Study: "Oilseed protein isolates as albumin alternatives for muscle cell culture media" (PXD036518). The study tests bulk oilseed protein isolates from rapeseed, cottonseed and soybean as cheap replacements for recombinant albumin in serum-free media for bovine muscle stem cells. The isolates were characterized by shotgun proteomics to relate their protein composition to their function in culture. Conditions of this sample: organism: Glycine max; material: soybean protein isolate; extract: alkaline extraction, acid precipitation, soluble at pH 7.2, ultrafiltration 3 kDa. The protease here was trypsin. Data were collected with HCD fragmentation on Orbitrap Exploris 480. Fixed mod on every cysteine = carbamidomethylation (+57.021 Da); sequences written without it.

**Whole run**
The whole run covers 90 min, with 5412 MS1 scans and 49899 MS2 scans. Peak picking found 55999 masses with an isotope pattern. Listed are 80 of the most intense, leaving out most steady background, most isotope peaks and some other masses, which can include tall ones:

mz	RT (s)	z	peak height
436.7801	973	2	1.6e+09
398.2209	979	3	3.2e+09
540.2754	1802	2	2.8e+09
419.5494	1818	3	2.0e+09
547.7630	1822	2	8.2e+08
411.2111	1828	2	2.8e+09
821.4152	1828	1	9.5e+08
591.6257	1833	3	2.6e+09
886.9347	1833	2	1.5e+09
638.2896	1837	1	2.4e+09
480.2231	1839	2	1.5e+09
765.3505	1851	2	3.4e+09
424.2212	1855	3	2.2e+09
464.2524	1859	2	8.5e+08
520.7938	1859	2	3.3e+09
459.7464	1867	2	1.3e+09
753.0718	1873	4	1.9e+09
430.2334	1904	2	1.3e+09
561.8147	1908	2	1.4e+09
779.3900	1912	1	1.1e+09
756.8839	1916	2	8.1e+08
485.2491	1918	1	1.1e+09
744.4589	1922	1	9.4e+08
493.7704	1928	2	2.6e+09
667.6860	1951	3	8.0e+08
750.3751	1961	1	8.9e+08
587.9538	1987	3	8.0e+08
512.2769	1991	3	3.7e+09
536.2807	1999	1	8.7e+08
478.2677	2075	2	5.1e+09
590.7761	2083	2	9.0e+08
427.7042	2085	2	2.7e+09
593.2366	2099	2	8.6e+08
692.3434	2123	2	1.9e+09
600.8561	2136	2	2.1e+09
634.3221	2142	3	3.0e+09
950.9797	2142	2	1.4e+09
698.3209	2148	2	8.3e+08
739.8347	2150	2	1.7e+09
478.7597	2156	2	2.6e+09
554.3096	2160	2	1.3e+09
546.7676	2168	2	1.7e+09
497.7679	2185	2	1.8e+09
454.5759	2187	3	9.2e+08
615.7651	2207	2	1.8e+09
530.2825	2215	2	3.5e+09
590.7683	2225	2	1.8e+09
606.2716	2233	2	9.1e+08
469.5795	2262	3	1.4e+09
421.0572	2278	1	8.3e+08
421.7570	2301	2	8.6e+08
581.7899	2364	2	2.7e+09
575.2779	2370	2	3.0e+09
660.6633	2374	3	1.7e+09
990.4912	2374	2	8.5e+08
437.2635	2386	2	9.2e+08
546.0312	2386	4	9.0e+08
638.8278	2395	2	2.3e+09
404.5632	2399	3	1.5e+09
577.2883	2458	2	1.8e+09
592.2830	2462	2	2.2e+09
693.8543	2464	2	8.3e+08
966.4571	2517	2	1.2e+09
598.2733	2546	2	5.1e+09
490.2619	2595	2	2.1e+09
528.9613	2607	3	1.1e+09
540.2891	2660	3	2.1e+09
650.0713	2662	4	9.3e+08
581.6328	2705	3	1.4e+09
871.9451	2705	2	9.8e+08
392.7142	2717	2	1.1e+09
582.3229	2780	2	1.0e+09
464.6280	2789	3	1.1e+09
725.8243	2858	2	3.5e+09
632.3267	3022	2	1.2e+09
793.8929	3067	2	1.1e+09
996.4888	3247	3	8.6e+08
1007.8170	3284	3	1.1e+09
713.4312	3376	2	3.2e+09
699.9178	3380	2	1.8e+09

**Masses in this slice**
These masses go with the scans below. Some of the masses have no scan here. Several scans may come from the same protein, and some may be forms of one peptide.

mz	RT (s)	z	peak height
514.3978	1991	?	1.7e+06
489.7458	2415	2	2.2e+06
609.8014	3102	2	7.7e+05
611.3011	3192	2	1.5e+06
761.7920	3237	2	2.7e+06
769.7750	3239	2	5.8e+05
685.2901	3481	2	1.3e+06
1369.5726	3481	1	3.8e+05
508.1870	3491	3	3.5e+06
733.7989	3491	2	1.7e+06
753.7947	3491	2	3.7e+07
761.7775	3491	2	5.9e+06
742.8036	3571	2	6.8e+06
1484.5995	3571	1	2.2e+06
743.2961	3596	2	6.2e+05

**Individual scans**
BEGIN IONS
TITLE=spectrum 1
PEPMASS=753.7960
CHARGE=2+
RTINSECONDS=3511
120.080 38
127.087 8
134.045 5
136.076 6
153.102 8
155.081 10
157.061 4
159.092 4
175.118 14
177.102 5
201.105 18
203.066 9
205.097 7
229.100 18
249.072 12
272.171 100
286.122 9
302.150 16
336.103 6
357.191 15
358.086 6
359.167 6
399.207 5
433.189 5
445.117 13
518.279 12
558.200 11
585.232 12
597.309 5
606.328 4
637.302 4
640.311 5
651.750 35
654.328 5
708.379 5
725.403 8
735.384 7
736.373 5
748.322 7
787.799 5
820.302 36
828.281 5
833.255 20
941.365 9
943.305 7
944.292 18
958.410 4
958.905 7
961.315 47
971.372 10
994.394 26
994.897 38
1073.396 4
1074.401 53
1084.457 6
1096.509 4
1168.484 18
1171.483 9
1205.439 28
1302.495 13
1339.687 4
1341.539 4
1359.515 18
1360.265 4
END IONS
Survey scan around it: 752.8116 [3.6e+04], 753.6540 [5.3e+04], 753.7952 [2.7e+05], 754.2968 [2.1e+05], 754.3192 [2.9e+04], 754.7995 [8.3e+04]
Fragment annotation:
mz,ion
134.045,y1
249.072,y2
336.103,y3
833.255,y7
961.315,y8
1074.401,y9
1205.439,y10
1302.495,y11
1359.515,y12
205.097,b2
302.150,b3
433.189,b4
971.372,b8
1084.457,b9
1171.483,b10
943.305,y8-H2O
944.292,y8-NH3
177.102,a2
286.122,internal-GPM
399.207,internal-GPMI
120.080,F immonium
Rank 1: FGPMIQCDLSSDD with a sodium ion in place of a proton (+21.982 Da) (unlocalised)
Assignment confidence: probable, 90%

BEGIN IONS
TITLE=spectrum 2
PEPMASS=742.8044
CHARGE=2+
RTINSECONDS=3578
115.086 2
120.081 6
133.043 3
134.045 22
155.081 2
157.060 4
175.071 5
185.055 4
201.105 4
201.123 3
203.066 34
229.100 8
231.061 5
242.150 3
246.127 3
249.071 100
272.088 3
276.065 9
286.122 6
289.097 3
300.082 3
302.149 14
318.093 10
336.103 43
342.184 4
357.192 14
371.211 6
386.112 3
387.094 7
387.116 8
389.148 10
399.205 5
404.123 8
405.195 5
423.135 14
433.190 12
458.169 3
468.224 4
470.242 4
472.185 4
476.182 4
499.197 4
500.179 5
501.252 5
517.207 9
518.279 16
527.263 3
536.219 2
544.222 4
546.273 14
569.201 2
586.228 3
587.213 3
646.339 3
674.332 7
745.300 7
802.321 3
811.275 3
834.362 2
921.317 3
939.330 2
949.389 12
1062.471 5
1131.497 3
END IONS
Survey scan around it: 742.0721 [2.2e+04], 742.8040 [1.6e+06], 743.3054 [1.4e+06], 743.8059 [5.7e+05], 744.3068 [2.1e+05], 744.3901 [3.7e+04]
Against scan 1, the neutral mass is about 21.98 Da lighter. Recurring here: scan 1's b3, b4, y1, y2 and y3. Shifted by that mass: that scan's b8 to 949.389, b9 to 1062.471, y7 to 811.275, y8 to 939.330.
Fragment annotation:
mz,ion
134.045,y1
249.071,y2
336.103,y3
423.135,y4
536.219,y5
811.275,y7
939.330,y8
302.149,b3
433.190,b4
546.273,b5
674.332,b6
834.362,b7
949.389,b8
1062.471,b9
231.061,y2-H2O
318.093,y3-H2O
921.317,y8-H2O
1131.497,b10-H2O
405.195,a4
518.279,a5
646.339,a6
155.081,internal-GP
157.060,internal-SS-H2O
175.071,internal-SS
185.055,internal-SD-H2O
201.105,internal-PM-CO
201.123,internal-LS
203.066,internal-SD
229.100,internal-PM
242.150,internal-IQ
276.065,internal-CD
286.122,internal-GPM
289.097,internal-QC
342.184,internal-PMI
389.148,internal-CDL
399.205,internal-GPMI
404.123,internal-QCD
470.242,internal-PMIQ
476.182,internal-CDLS
517.207,internal-IQCD
745.300,internal-PMIQCD
120.081,F immonium
133.043,C(cam) immonium
Rank 1: FGPMIQCDLSSDD
Assignment confidence: confident, 99%

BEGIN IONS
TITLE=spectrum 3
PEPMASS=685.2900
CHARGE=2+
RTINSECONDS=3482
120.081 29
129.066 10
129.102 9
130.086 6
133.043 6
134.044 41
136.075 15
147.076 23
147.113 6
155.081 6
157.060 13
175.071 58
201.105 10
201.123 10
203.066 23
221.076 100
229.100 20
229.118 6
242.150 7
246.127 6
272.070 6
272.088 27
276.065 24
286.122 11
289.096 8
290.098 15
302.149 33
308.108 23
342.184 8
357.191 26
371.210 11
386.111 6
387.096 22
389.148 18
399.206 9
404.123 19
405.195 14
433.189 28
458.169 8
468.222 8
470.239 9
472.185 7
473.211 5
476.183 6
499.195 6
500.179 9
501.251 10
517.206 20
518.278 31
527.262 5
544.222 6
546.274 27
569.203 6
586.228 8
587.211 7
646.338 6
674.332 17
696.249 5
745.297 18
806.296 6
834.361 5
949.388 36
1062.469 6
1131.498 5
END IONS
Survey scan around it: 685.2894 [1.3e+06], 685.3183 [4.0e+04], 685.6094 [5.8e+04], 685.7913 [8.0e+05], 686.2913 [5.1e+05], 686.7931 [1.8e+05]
Against scan 2, the neutral mass is about 115.03 Da lighter. Shared peaks include that scan's b3, b4, b5, b6, b7, b8, b9 and y1. Moved by the same mass: scan 2's y3 to 221.076 (y2 here), y4 to 308.108 (y3 here), y7 to 696.249 (y6 here).
Fragment annotation:
mz,ion
134.044,y1
221.076,y2
308.108,y3
696.249,y6
302.149,b3
433.189,b4
546.274,b5
674.332,b6
834.361,b7
949.388,b8
1062.469,b9
203.066,y2-H2O
290.098,y3-H2O
806.296,y7-H2O
1131.498,b10-H2O
405.195,a4
518.278,a5
646.338,a6
147.076,internal-SS-CO
155.081,internal-GP
157.060,internal-SS-H2O
175.071,internal-SS
201.105,internal-PM-CO
201.123,internal-LS
229.100,internal-PM
229.118,internal-DL
242.150,internal-IQ
276.065,internal-CD
286.122,internal-GPM
289.096,internal-QC
342.184,internal-PMI
389.148,internal-CDL
399.206,internal-GPMI
404.123,internal-QCD
470.239,internal-PMIQ
476.183,internal-CDLS
517.206,internal-IQCD
745.297,internal-PMIQCD
120.081,F immonium
133.043,C(cam) immonium
Rank 1: FGPMIQCDLSSD
Assignment confidence: confident, 99%

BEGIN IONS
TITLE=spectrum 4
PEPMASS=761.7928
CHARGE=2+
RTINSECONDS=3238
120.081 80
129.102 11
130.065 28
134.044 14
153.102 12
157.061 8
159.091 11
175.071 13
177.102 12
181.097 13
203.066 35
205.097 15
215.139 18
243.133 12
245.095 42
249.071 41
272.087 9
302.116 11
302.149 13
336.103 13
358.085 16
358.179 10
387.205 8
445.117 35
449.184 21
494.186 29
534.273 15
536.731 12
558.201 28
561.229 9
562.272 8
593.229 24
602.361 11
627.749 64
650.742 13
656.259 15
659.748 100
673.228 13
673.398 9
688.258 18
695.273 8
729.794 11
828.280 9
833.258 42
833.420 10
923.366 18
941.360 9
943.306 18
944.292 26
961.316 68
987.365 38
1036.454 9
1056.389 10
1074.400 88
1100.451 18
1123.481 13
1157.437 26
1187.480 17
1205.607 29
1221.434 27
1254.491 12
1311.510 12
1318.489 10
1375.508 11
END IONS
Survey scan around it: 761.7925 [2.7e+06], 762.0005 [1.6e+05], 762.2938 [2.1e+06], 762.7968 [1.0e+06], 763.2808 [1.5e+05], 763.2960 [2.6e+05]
Relative to scan 1, this peptide measures about 15.99 Da heavier. The peaks in common include that scan's b2, b3, y1, y2, y3, y7, y8 and y9. Moved by the same mass: scan 1's b4 to 449.184, b8 to 987.365, b9 to 1100.451, b10 to 1187.480, y10 to 1221.434.
Fragment annotation:
mz,ion
134.044,y1
249.071,y2
336.103,y3
673.228,y6
833.258,y7
961.316,y8
1074.400,y9
1221.434,y10
1318.489,y11
1375.508,y12
205.097,b2
302.149,b3
449.184,b4
562.272,b5
987.365,b8
1100.451,b9
1187.480,b10
943.306,y8-H2O
944.292,y8-NH3
1056.389,y9-H2O
1157.437,y10-CH4SO
1254.491,y11-CH4SO
1311.510,y12-CH4SO
923.366,b8-CH4SO
1036.454,b9-CH4SO
1123.481,b10-CH4SO
177.102,a2
534.273,a5
729.794,p-CH4SO^2
157.061,internal-SS-H2O
175.071,internal-SS
203.066,internal-SD
245.095,internal-PM(+15.99)
302.116,internal-GPM(+15.99)
358.179,internal-PM(+15.99)I
120.081,F immonium
Rank 1: FGPM(+15.99)IQCDLSSDD with a sodium ion in place of a proton (+21.982 Da) (unlocalised)
Assignment confidence: probable, 90%

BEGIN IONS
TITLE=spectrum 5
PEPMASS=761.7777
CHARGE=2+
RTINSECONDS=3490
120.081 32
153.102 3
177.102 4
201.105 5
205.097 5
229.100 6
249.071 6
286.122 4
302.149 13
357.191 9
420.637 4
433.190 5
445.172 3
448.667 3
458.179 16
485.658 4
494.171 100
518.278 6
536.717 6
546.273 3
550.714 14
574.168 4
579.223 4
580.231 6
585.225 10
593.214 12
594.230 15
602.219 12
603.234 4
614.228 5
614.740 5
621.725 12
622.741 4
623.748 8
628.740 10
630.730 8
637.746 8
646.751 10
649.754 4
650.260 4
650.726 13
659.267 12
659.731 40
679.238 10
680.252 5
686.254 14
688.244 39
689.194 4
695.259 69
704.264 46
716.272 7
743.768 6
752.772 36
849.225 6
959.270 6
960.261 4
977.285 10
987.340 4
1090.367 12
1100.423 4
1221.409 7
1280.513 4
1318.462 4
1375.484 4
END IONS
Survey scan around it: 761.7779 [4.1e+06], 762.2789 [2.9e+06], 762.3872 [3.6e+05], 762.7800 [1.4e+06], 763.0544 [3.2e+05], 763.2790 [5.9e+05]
Compared with scan 2, this peptide measures about 37.95 Da heavier. The peaks in common include that scan's b3, b4, b5 and y2. Shifted by that mass: scan 2's b8 to 987.340, b9 to 1100.423, y7 to 849.225, y8 to 977.285.
Fragment annotation:
mz,ion
249.071,y2
689.194,y6
849.225,y7
977.285,y8
1090.367,y9
1221.409,y10
1318.462,y11
1375.484,y12
205.097,b2
302.149,b3
433.190,b4
546.273,b5
987.340,b8
1100.423,b9
959.270,y8-H2O
960.261,y8-NH3
177.102,a2
518.278,a5
752.772,p-H2O^2
286.122,internal-GPM
120.081,F immonium
Rank 1: FGPMIQCDLSSDD with a calcium ion in place of two protons (+37.947 Da) (unlocalised)
Assignment confidence: probable, 90%

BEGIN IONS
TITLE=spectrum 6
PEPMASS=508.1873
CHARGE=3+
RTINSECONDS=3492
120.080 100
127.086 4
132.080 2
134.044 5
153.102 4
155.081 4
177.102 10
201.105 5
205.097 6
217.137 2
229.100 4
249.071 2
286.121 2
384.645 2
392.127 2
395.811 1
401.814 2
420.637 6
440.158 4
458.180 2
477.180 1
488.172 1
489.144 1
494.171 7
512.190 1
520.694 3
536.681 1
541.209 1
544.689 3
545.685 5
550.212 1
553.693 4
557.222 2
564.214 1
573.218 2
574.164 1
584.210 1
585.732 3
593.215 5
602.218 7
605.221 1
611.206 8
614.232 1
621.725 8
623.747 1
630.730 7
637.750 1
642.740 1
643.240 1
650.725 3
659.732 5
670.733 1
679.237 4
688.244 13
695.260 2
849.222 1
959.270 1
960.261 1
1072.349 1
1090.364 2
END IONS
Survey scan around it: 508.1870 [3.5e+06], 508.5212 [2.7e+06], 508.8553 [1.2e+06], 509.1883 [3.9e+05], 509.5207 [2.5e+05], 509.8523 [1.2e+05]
Fragment annotation:
mz,ion
134.044,y1
249.071,y2
849.222,y7
1090.364,y9
440.158,y11^3
205.097,b2
959.270,y8-H2O
960.261,y8-NH3
1072.349,y9-H2O
177.102,a2
127.086,internal-GP-CO
155.081,internal-GP
201.105,internal-PM-CO
229.100,internal-PM
286.121,internal-GPM
120.080,F immonium
Rank 1: FGPMIQCDLSSDD with a calcium ion in place of two protons (+37.947 Da); the site is not settled
Assignment confidence: possible, 40%
Other possibilities: other [possible, 60%]

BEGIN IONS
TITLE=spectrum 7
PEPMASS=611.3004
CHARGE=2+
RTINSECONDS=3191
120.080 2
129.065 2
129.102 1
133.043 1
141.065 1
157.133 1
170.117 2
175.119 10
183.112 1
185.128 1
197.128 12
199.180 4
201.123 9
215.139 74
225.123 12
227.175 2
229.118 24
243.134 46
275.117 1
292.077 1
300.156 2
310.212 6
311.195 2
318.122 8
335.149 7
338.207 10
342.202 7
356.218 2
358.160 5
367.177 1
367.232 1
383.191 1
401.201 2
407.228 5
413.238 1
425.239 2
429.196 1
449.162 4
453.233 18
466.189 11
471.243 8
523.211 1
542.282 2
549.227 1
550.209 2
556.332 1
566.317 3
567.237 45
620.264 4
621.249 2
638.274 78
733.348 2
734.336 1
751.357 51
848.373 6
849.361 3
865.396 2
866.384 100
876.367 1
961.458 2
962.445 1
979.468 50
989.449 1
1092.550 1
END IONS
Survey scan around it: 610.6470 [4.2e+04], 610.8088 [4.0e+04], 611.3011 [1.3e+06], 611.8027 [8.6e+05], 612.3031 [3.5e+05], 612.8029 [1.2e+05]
Fragment annotation:
mz,ion
175.119,y1
335.149,y2
466.189,y3
567.237,y4
638.274,y5
751.357,y6
866.384,y7
979.468,y8
1092.550,y9
243.134,b2
356.218,b3
471.243,b4
318.122,y2-NH3
449.162,y3-NH3
549.227,y4-H2O
550.209,y4-NH3
620.264,y5-H2O
621.249,y5-NH3
733.348,y6-H2O
734.336,y6-NH3
367.177,y6-H2O^2
848.373,y7-H2O
849.361,y7-NH3
961.458,y8-H2O
962.445,y8-NH3
225.123,b2-H2O
338.207,b3-H2O
453.233,b4-H2O
566.317,b5-H2O
215.139,a2
157.133,internal-LA-CO
185.128,internal-LA
199.180,internal-LI-CO
201.123,internal-IN(+0.98)-CO
227.175,internal-LI
229.118,internal-IN(+0.98)
292.077,internal-MC
300.156,internal-N(+0.98)LA
342.202,internal-LIN(+0.98)
401.201,internal-N(+0.98)LAT
413.238,internal-IN(+0.98)LA
133.043,C(cam) immonium
Rank 1: ELIN(+0.98)LATMCR
Assignment confidence: confident, 99%

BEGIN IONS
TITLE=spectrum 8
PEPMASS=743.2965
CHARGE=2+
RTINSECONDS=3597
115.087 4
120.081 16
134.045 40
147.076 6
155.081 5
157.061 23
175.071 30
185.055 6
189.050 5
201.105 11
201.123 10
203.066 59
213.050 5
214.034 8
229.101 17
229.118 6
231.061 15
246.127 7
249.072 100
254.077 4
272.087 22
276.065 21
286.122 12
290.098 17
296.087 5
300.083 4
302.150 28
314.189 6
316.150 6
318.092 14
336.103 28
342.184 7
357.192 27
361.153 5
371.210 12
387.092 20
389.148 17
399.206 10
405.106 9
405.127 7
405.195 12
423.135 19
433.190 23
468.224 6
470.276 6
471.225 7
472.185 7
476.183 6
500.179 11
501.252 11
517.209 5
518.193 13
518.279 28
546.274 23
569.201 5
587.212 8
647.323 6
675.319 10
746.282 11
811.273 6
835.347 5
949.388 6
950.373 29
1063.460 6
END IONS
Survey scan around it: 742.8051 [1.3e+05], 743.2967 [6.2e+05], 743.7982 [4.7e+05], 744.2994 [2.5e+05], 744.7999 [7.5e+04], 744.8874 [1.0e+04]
Relative to scan 2, this peptide measures about 0.98 Da heavier. Recurring here: that scan's b3, b4, b5, y1, y2, y3, y4 and y7. Shifted by that mass: that scan's b6 to 675.319, b7 to 835.347, b8 to 950.373, b9 to 1063.460.
Fragment annotation:
mz,ion
134.045,y1
249.072,y2
336.103,y3
423.135,y4
811.273,y7
302.150,b3
433.190,b4
546.274,b5
675.319,b6
835.347,b7
950.373,b8
1063.460,b9
231.061,y2-H2O
318.092,y3-H2O
405.127,y4-H2O
405.195,a4
518.279,a5
647.323,a6
272.087,internal-SSD-H2O
286.122,internal-GPM
290.098,internal-SSD
316.150,internal-DLS
342.184,internal-PMI
389.148,internal-CDL
399.206,internal-GPMI
405.106,internal-Q(+0.98)CD
471.225,internal-PMIQ(+0.98)
476.183,internal-CDLS
518.193,internal-IQ(+0.98)CD
746.282,internal-PMIQ(+0.98)CD
120.081,F immonium
Rank 1: FGPMIQ(+0.98)CDLSSDD
Assignment confidence: confident, 99%

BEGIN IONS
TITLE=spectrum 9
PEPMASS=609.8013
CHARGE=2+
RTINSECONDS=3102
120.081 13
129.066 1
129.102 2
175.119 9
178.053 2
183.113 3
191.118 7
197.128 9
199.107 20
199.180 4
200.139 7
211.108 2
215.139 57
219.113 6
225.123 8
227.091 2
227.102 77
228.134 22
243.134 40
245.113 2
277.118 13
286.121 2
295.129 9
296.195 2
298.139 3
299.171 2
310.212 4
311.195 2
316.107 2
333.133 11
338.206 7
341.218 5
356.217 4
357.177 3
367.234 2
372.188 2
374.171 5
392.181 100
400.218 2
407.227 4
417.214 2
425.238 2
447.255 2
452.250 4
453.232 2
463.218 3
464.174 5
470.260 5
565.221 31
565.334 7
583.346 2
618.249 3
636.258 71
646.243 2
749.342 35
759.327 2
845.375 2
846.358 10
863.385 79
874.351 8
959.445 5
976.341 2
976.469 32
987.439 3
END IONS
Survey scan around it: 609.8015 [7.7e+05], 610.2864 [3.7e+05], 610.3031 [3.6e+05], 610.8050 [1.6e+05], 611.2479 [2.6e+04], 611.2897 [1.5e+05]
Against scan 7, this peptide measures about 3.00 Da lighter. Recurring here: that scan's b2, b3 and y1. Moved by the same mass: scan 7's y7 to 863.385, y8 to 976.469.
Fragment annotation:
mz,ion
175.119,y1
565.221,y4
636.258,y5
749.342,y6
863.385,y7
976.469,y8
243.134,b2
356.217,b3
470.260,b4
583.346,b5
464.174,y3-H2O
618.249,y5-H2O
845.375,y7-H2O
846.358,y7-NH3
959.445,y8-NH3
225.123,b2-H2O
338.206,b3-H2O
452.250,b4-H2O
453.232,b4-NH3
565.334,b5-H2O
215.139,a2
200.139,internal-IN-CO
228.134,internal-IN
299.171,internal-NLA
341.218,internal-LIN
Rank 1: ELINLAT(-18.01)M(+15.99)CR
Assignment confidence: probable, 90%

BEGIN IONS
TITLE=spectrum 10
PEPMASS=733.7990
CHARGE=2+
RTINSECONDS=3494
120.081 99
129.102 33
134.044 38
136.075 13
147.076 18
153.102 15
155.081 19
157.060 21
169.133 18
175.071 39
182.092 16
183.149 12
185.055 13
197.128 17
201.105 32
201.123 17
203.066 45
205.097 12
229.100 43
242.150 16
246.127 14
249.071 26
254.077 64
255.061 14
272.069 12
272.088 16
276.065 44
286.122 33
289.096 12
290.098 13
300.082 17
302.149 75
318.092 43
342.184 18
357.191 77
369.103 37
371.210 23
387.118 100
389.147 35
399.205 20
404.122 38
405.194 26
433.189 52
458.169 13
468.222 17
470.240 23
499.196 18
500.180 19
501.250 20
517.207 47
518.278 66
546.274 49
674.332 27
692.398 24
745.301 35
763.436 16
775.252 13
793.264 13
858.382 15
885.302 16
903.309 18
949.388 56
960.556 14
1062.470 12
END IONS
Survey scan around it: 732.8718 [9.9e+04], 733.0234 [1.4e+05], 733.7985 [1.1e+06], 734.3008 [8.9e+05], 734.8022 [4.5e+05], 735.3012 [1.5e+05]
Against scan 2, the neutral mass is about 18.01 Da lighter. Shared peaks include scan 2's b3, b4, b5, b6, b8, b9, y1 and y2. Moved by the same mass: that scan's y3 to 318.092, y7 to 793.264.
Fragment annotation:
mz,ion
134.044,y1
249.071,y2
318.092,y3
793.264,y7
205.097,b2
302.149,b3
433.189,b4
546.274,b5
674.332,b6
949.388,b8
1062.470,b9
300.082,y3-H2O
387.118,y4-H2O
775.252,y7-H2O
903.309,y8-H2O
405.194,a4
518.278,a5
254.077,internal-SS(-18.01)D-H2O
272.088,internal-SS(-18.01)D
286.122,internal-GPM
342.184,internal-PMI
389.147,internal-CDL
399.205,internal-GPMI
404.122,internal-QCD
470.240,internal-PMIQ
517.207,internal-IQCD
745.301,internal-PMIQCD
120.081,F immonium
Rank 1: FGPMIQCDLSS(-18.01)DD
Assignment confidence: probable, 85%
Other possibilities: other [unlikely, 15%]

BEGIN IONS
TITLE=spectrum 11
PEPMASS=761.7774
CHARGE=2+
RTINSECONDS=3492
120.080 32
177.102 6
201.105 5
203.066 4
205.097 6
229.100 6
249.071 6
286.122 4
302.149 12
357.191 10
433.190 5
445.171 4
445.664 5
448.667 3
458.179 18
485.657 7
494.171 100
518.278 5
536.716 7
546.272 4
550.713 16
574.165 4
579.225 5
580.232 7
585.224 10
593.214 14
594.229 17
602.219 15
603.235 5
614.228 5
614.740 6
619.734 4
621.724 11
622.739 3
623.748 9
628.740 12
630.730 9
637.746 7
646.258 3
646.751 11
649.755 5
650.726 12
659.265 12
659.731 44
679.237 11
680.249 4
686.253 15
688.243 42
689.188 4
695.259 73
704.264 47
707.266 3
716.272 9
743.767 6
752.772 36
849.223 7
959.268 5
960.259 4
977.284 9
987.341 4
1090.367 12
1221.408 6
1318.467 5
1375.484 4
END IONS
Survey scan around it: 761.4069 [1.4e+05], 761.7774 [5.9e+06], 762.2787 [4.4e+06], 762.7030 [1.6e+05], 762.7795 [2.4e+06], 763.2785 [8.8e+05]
Same precursor as scan 5 and at about the same time. Shared peaks include scan 5's y2, y6, y7, y8, y9, y10, y11 and y12.
Fragment annotation:
mz,ion
249.071,y2
689.188,y6
849.223,y7
977.284,y8
1090.367,y9
1221.408,y10
1318.467,y11
1375.484,y12
205.097,b2
302.149,b3
433.190,b4
546.272,b5
987.341,b8
959.268,y8-H2O
960.259,y8-NH3
177.102,a2
518.278,a5
752.772,p-H2O^2
286.122,internal-GPM
120.080,F immonium
Rank 1: FGPMIQCDLSSDD with a calcium ion in place of two protons (+37.947 Da); the site is not settled
Assignment confidence: likely, 75%
Other possibilities: other [unlikely, 25%]

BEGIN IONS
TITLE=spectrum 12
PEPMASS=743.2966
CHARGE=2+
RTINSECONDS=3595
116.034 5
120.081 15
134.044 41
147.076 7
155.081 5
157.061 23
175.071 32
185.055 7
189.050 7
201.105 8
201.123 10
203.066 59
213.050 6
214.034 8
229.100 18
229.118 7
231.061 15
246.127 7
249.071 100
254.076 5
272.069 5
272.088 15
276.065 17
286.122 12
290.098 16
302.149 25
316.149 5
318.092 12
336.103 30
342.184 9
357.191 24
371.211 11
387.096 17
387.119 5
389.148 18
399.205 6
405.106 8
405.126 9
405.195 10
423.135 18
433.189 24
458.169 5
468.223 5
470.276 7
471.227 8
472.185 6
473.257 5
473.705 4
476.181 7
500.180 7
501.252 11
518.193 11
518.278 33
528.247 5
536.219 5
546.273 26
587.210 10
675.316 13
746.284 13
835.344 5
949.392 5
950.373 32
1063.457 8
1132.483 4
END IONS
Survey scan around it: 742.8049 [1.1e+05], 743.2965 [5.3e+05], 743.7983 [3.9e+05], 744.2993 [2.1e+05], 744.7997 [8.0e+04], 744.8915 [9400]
The same precursor as scan 8 and at about the same time. Recurring here: scan 8's b6, b7, b8, b9, y1, y2, y3 and y4.
Fragment annotation:
mz,ion
134.044,y1
249.071,y2
336.103,y3
423.135,y4
536.219,y5
302.149,b3
433.189,b4
546.273,b5
675.316,b6
835.344,b7
950.373,b8
1063.457,b9
116.034,y1-H2O
231.061,y2-H2O
318.092,y3-H2O
405.126,y4-H2O
1132.483,b10-H2O
405.195,a4
518.278,a5
147.076,internal-SS-CO
155.081,internal-GP
157.061,internal-SS-H2O
175.071,internal-SS
185.055,internal-SD-H2O
201.105,internal-PM-CO
201.123,internal-LS
203.066,internal-SD
229.100,internal-PM
229.118,internal-DL
272.088,internal-SSD-H2O
276.065,internal-CD
286.122,internal-GPM
290.098,internal-SSD
316.149,internal-DLS
342.184,internal-PMI
389.148,internal-CDL
399.205,internal-GPMI
405.106,internal-Q(+0.98)CD
471.227,internal-PMIQ(+0.98)
476.181,internal-CDLS
518.193,internal-IQ(+0.98)CD
746.284,internal-PMIQ(+0.98)CD
120.081,F immonium
Rank 1: FGPMIQ(+0.98)CDLSSDD
Assignment confidence: confident, 99%

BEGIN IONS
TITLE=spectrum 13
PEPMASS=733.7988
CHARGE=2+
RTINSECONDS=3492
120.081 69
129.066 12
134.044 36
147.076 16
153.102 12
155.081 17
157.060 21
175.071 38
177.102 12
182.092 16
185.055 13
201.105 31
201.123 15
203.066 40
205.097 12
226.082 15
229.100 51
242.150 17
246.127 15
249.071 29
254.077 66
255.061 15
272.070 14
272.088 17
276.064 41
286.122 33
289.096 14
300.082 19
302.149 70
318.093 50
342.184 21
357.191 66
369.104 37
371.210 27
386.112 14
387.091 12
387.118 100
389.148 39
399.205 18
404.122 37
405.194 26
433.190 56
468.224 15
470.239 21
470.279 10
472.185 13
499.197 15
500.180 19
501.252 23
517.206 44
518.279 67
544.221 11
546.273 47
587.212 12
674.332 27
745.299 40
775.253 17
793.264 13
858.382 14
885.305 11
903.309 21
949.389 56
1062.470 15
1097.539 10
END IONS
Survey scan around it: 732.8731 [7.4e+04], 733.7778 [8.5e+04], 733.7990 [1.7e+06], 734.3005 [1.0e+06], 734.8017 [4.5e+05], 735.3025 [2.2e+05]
The same precursor as scan 10 and at about the same time. Recurring here: scan 10's b5, b6, b8, b9, y1, y2, y3 and y7.
Fragment annotation:
mz,ion
134.044,y1
249.071,y2
318.093,y3
793.264,y7
205.097,b2
302.149,b3
433.190,b4
546.273,b5
674.332,b6
949.389,b8
1062.470,b9
300.082,y3-H2O
387.118,y4-H2O
775.253,y7-H2O
903.309,y8-H2O
177.102,a2
405.194,a4
518.279,a5
254.077,internal-SS(-18.01)D-H2O
272.088,internal-SS(-18.01)D
286.122,internal-GPM
342.184,internal-PMI
389.148,internal-CDL
399.205,internal-GPMI
404.122,internal-QCD
470.239,internal-PMIQ
517.206,internal-IQCD
745.299,internal-PMIQCD
120.081,F immonium
Rank 1: FGPMIQCDLSS(-18.01)DD
Assignment confidence: probable, 85%
Other possibilities: other [unlikely, 15%]

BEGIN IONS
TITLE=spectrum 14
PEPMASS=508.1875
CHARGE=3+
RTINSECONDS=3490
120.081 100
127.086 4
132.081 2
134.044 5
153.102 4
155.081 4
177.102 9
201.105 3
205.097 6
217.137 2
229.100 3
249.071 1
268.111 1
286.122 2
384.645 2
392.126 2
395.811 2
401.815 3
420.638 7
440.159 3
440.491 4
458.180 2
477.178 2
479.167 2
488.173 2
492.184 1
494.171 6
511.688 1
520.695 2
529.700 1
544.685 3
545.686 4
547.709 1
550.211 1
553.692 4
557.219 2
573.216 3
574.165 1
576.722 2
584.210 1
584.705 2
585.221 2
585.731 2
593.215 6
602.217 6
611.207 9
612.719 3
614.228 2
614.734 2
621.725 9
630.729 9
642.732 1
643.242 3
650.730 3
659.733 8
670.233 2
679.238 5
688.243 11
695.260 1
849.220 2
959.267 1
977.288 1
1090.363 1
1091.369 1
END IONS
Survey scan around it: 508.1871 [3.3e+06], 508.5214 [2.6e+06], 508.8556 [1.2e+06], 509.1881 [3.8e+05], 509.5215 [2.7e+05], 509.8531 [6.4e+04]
Same neutral mass as scan 5, at another charge and at about the same time. Shared peaks include that scan's b2, y2, y7, y8 and y9.
Fragment annotation:
mz,ion
134.044,y1
249.071,y2
849.220,y7
977.288,y8
1090.363,y9
440.159,y11^3
205.097,b2
959.267,y8-H2O
177.102,a2
127.086,internal-GP-CO
155.081,internal-GP
201.105,internal-PM-CO
229.100,internal-PM
286.122,internal-GPM
120.081,F immonium
440.491,y11^3 iso1
1091.369,y9 iso1
Rank 1: FGPMIQCDLSSDD with a calcium ion in place of two protons (+37.947 Da); the site is not settled
Assignment confidence: likely, 75%
Other possibilities: other [unlikely, 25%]

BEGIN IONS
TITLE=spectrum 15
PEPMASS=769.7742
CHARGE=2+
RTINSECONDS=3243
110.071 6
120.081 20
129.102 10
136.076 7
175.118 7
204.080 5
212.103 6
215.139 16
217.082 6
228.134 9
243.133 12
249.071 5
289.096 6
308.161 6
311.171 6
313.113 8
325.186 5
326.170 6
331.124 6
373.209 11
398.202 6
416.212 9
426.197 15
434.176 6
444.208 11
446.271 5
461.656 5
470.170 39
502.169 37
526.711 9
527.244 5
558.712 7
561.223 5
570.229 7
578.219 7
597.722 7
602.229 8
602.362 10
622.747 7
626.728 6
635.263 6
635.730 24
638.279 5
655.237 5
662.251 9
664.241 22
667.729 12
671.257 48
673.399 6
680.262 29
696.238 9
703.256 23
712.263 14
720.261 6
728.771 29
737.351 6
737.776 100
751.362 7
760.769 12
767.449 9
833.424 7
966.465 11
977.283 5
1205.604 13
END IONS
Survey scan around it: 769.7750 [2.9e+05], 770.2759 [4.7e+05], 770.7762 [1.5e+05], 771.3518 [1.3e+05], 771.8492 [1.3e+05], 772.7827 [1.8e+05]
Fragment annotation:
mz,ion
249.071,y2
977.283,y8
737.776,p-CH4SO^2
760.769,p-H2O^2
120.081,F immonium
Rank 1: FGPM(+15.99)IQCDLSSDD, carrying a calcium ion in place of two protons (+37.947 Da) at an undetermined site
Assignment confidence: unlikely, 35%
Other possibilities: other [likely, 65%]

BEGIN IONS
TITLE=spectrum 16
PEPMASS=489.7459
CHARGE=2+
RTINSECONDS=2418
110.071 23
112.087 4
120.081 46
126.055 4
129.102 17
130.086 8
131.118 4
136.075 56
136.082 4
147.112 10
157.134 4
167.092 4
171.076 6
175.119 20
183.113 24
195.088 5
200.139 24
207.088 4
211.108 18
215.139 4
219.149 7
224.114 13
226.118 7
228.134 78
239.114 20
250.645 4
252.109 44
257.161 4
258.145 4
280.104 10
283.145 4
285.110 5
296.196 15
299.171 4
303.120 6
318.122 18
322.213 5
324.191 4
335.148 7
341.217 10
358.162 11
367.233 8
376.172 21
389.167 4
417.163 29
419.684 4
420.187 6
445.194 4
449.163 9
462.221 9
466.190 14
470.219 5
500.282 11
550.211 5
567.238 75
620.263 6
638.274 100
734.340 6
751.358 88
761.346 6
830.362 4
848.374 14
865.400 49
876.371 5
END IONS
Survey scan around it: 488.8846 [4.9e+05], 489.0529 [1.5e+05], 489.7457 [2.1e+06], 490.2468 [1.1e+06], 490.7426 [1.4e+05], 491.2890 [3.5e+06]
Against scan 7, the neutral mass is about 243.11 Da lighter. Recurring here: scan 7's y1, y2, y3, y4, y5 and y6. Shifted by that mass: that scan's b4 to 228.134 (b2 here).
Fragment annotation:
mz,ion
175.119,y1
335.148,y2
466.190,y3
567.238,y4
638.274,y5
751.358,y6
865.400,y7
228.134,b2
341.217,b3
318.122,y2-NH3
449.163,y3-NH3
550.211,y4-NH3
620.263,y5-H2O
848.374,y7-NH3
211.108,b2-NH3
324.191,b3-NH3
200.139,a2
299.171,internal-NLA
112.087,R-NH3 immonium
Rank 1: INLATMCR
Assignment confidence: confident, 99%

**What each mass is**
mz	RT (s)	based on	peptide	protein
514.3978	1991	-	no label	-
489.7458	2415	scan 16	INLATMCR	2S seed storage albumin protein (P19594)
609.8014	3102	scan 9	ELINLAT(-18.01)M(+15.99)CR	2S seed storage albumin protein (P19594)
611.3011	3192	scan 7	ELIN(+0.98)LATMCR	2S seed storage albumin protein (P19594)
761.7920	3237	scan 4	FGPM(+15.99)IQCDLSSDD with a sodium ion in place of a proton (+21.982 Da) (unlocalised)	2S seed storage albumin protein (P19594)
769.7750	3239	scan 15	FGPM(+15.99)IQCDLSSDD, carrying a calcium ion in place of two protons (+37.947 Da) at an undetermined site (only a guess)	2S seed storage albumin protein (P19594), if the peptide is right
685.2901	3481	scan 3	FGPMIQCDLSSD	2S seed storage albumin protein (P19594)
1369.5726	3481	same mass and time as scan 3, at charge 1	FGPMIQCDLSSD	2S seed storage albumin protein (P19594)
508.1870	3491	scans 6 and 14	FGPMIQCDLSSDD with a calcium ion in place of two protons (+37.947 Da); the site is not settled (uncertain)	2S seed storage albumin protein (P19594), if the peptide is right
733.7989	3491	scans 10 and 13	FGPMIQCDLSS(-18.01)DD	2S seed storage albumin protein (P19594)
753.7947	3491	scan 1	FGPMIQCDLSSDD, carrying a sodium ion in place of a proton (+21.982 Da) at an undetermined site	2S seed storage albumin protein (P19594)
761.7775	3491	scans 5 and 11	FGPMIQCDLSSDD plus a calcium ion in place of two protons (+37.947 Da), site not determined	2S seed storage albumin protein (P19594)
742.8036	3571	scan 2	FGPMIQCDLSSDD	2S seed storage albumin protein (P19594)
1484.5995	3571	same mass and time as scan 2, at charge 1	FGPMIQCDLSSDD	2S seed storage albumin protein (P19594)
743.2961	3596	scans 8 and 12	FGPMIQ(+0.98)CDLSSDD	2S seed storage albumin protein (P19594)

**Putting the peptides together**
- Scans 1, 2, 3, 4, 5, 7, 8, 9, 10, 12, 13 and 16: 4 peptides of 2S seed storage albumin protein (P19594). These scans cover residues 136-158 of its 158 residues. Scans 6, 11, 14 and 15 may belong here too.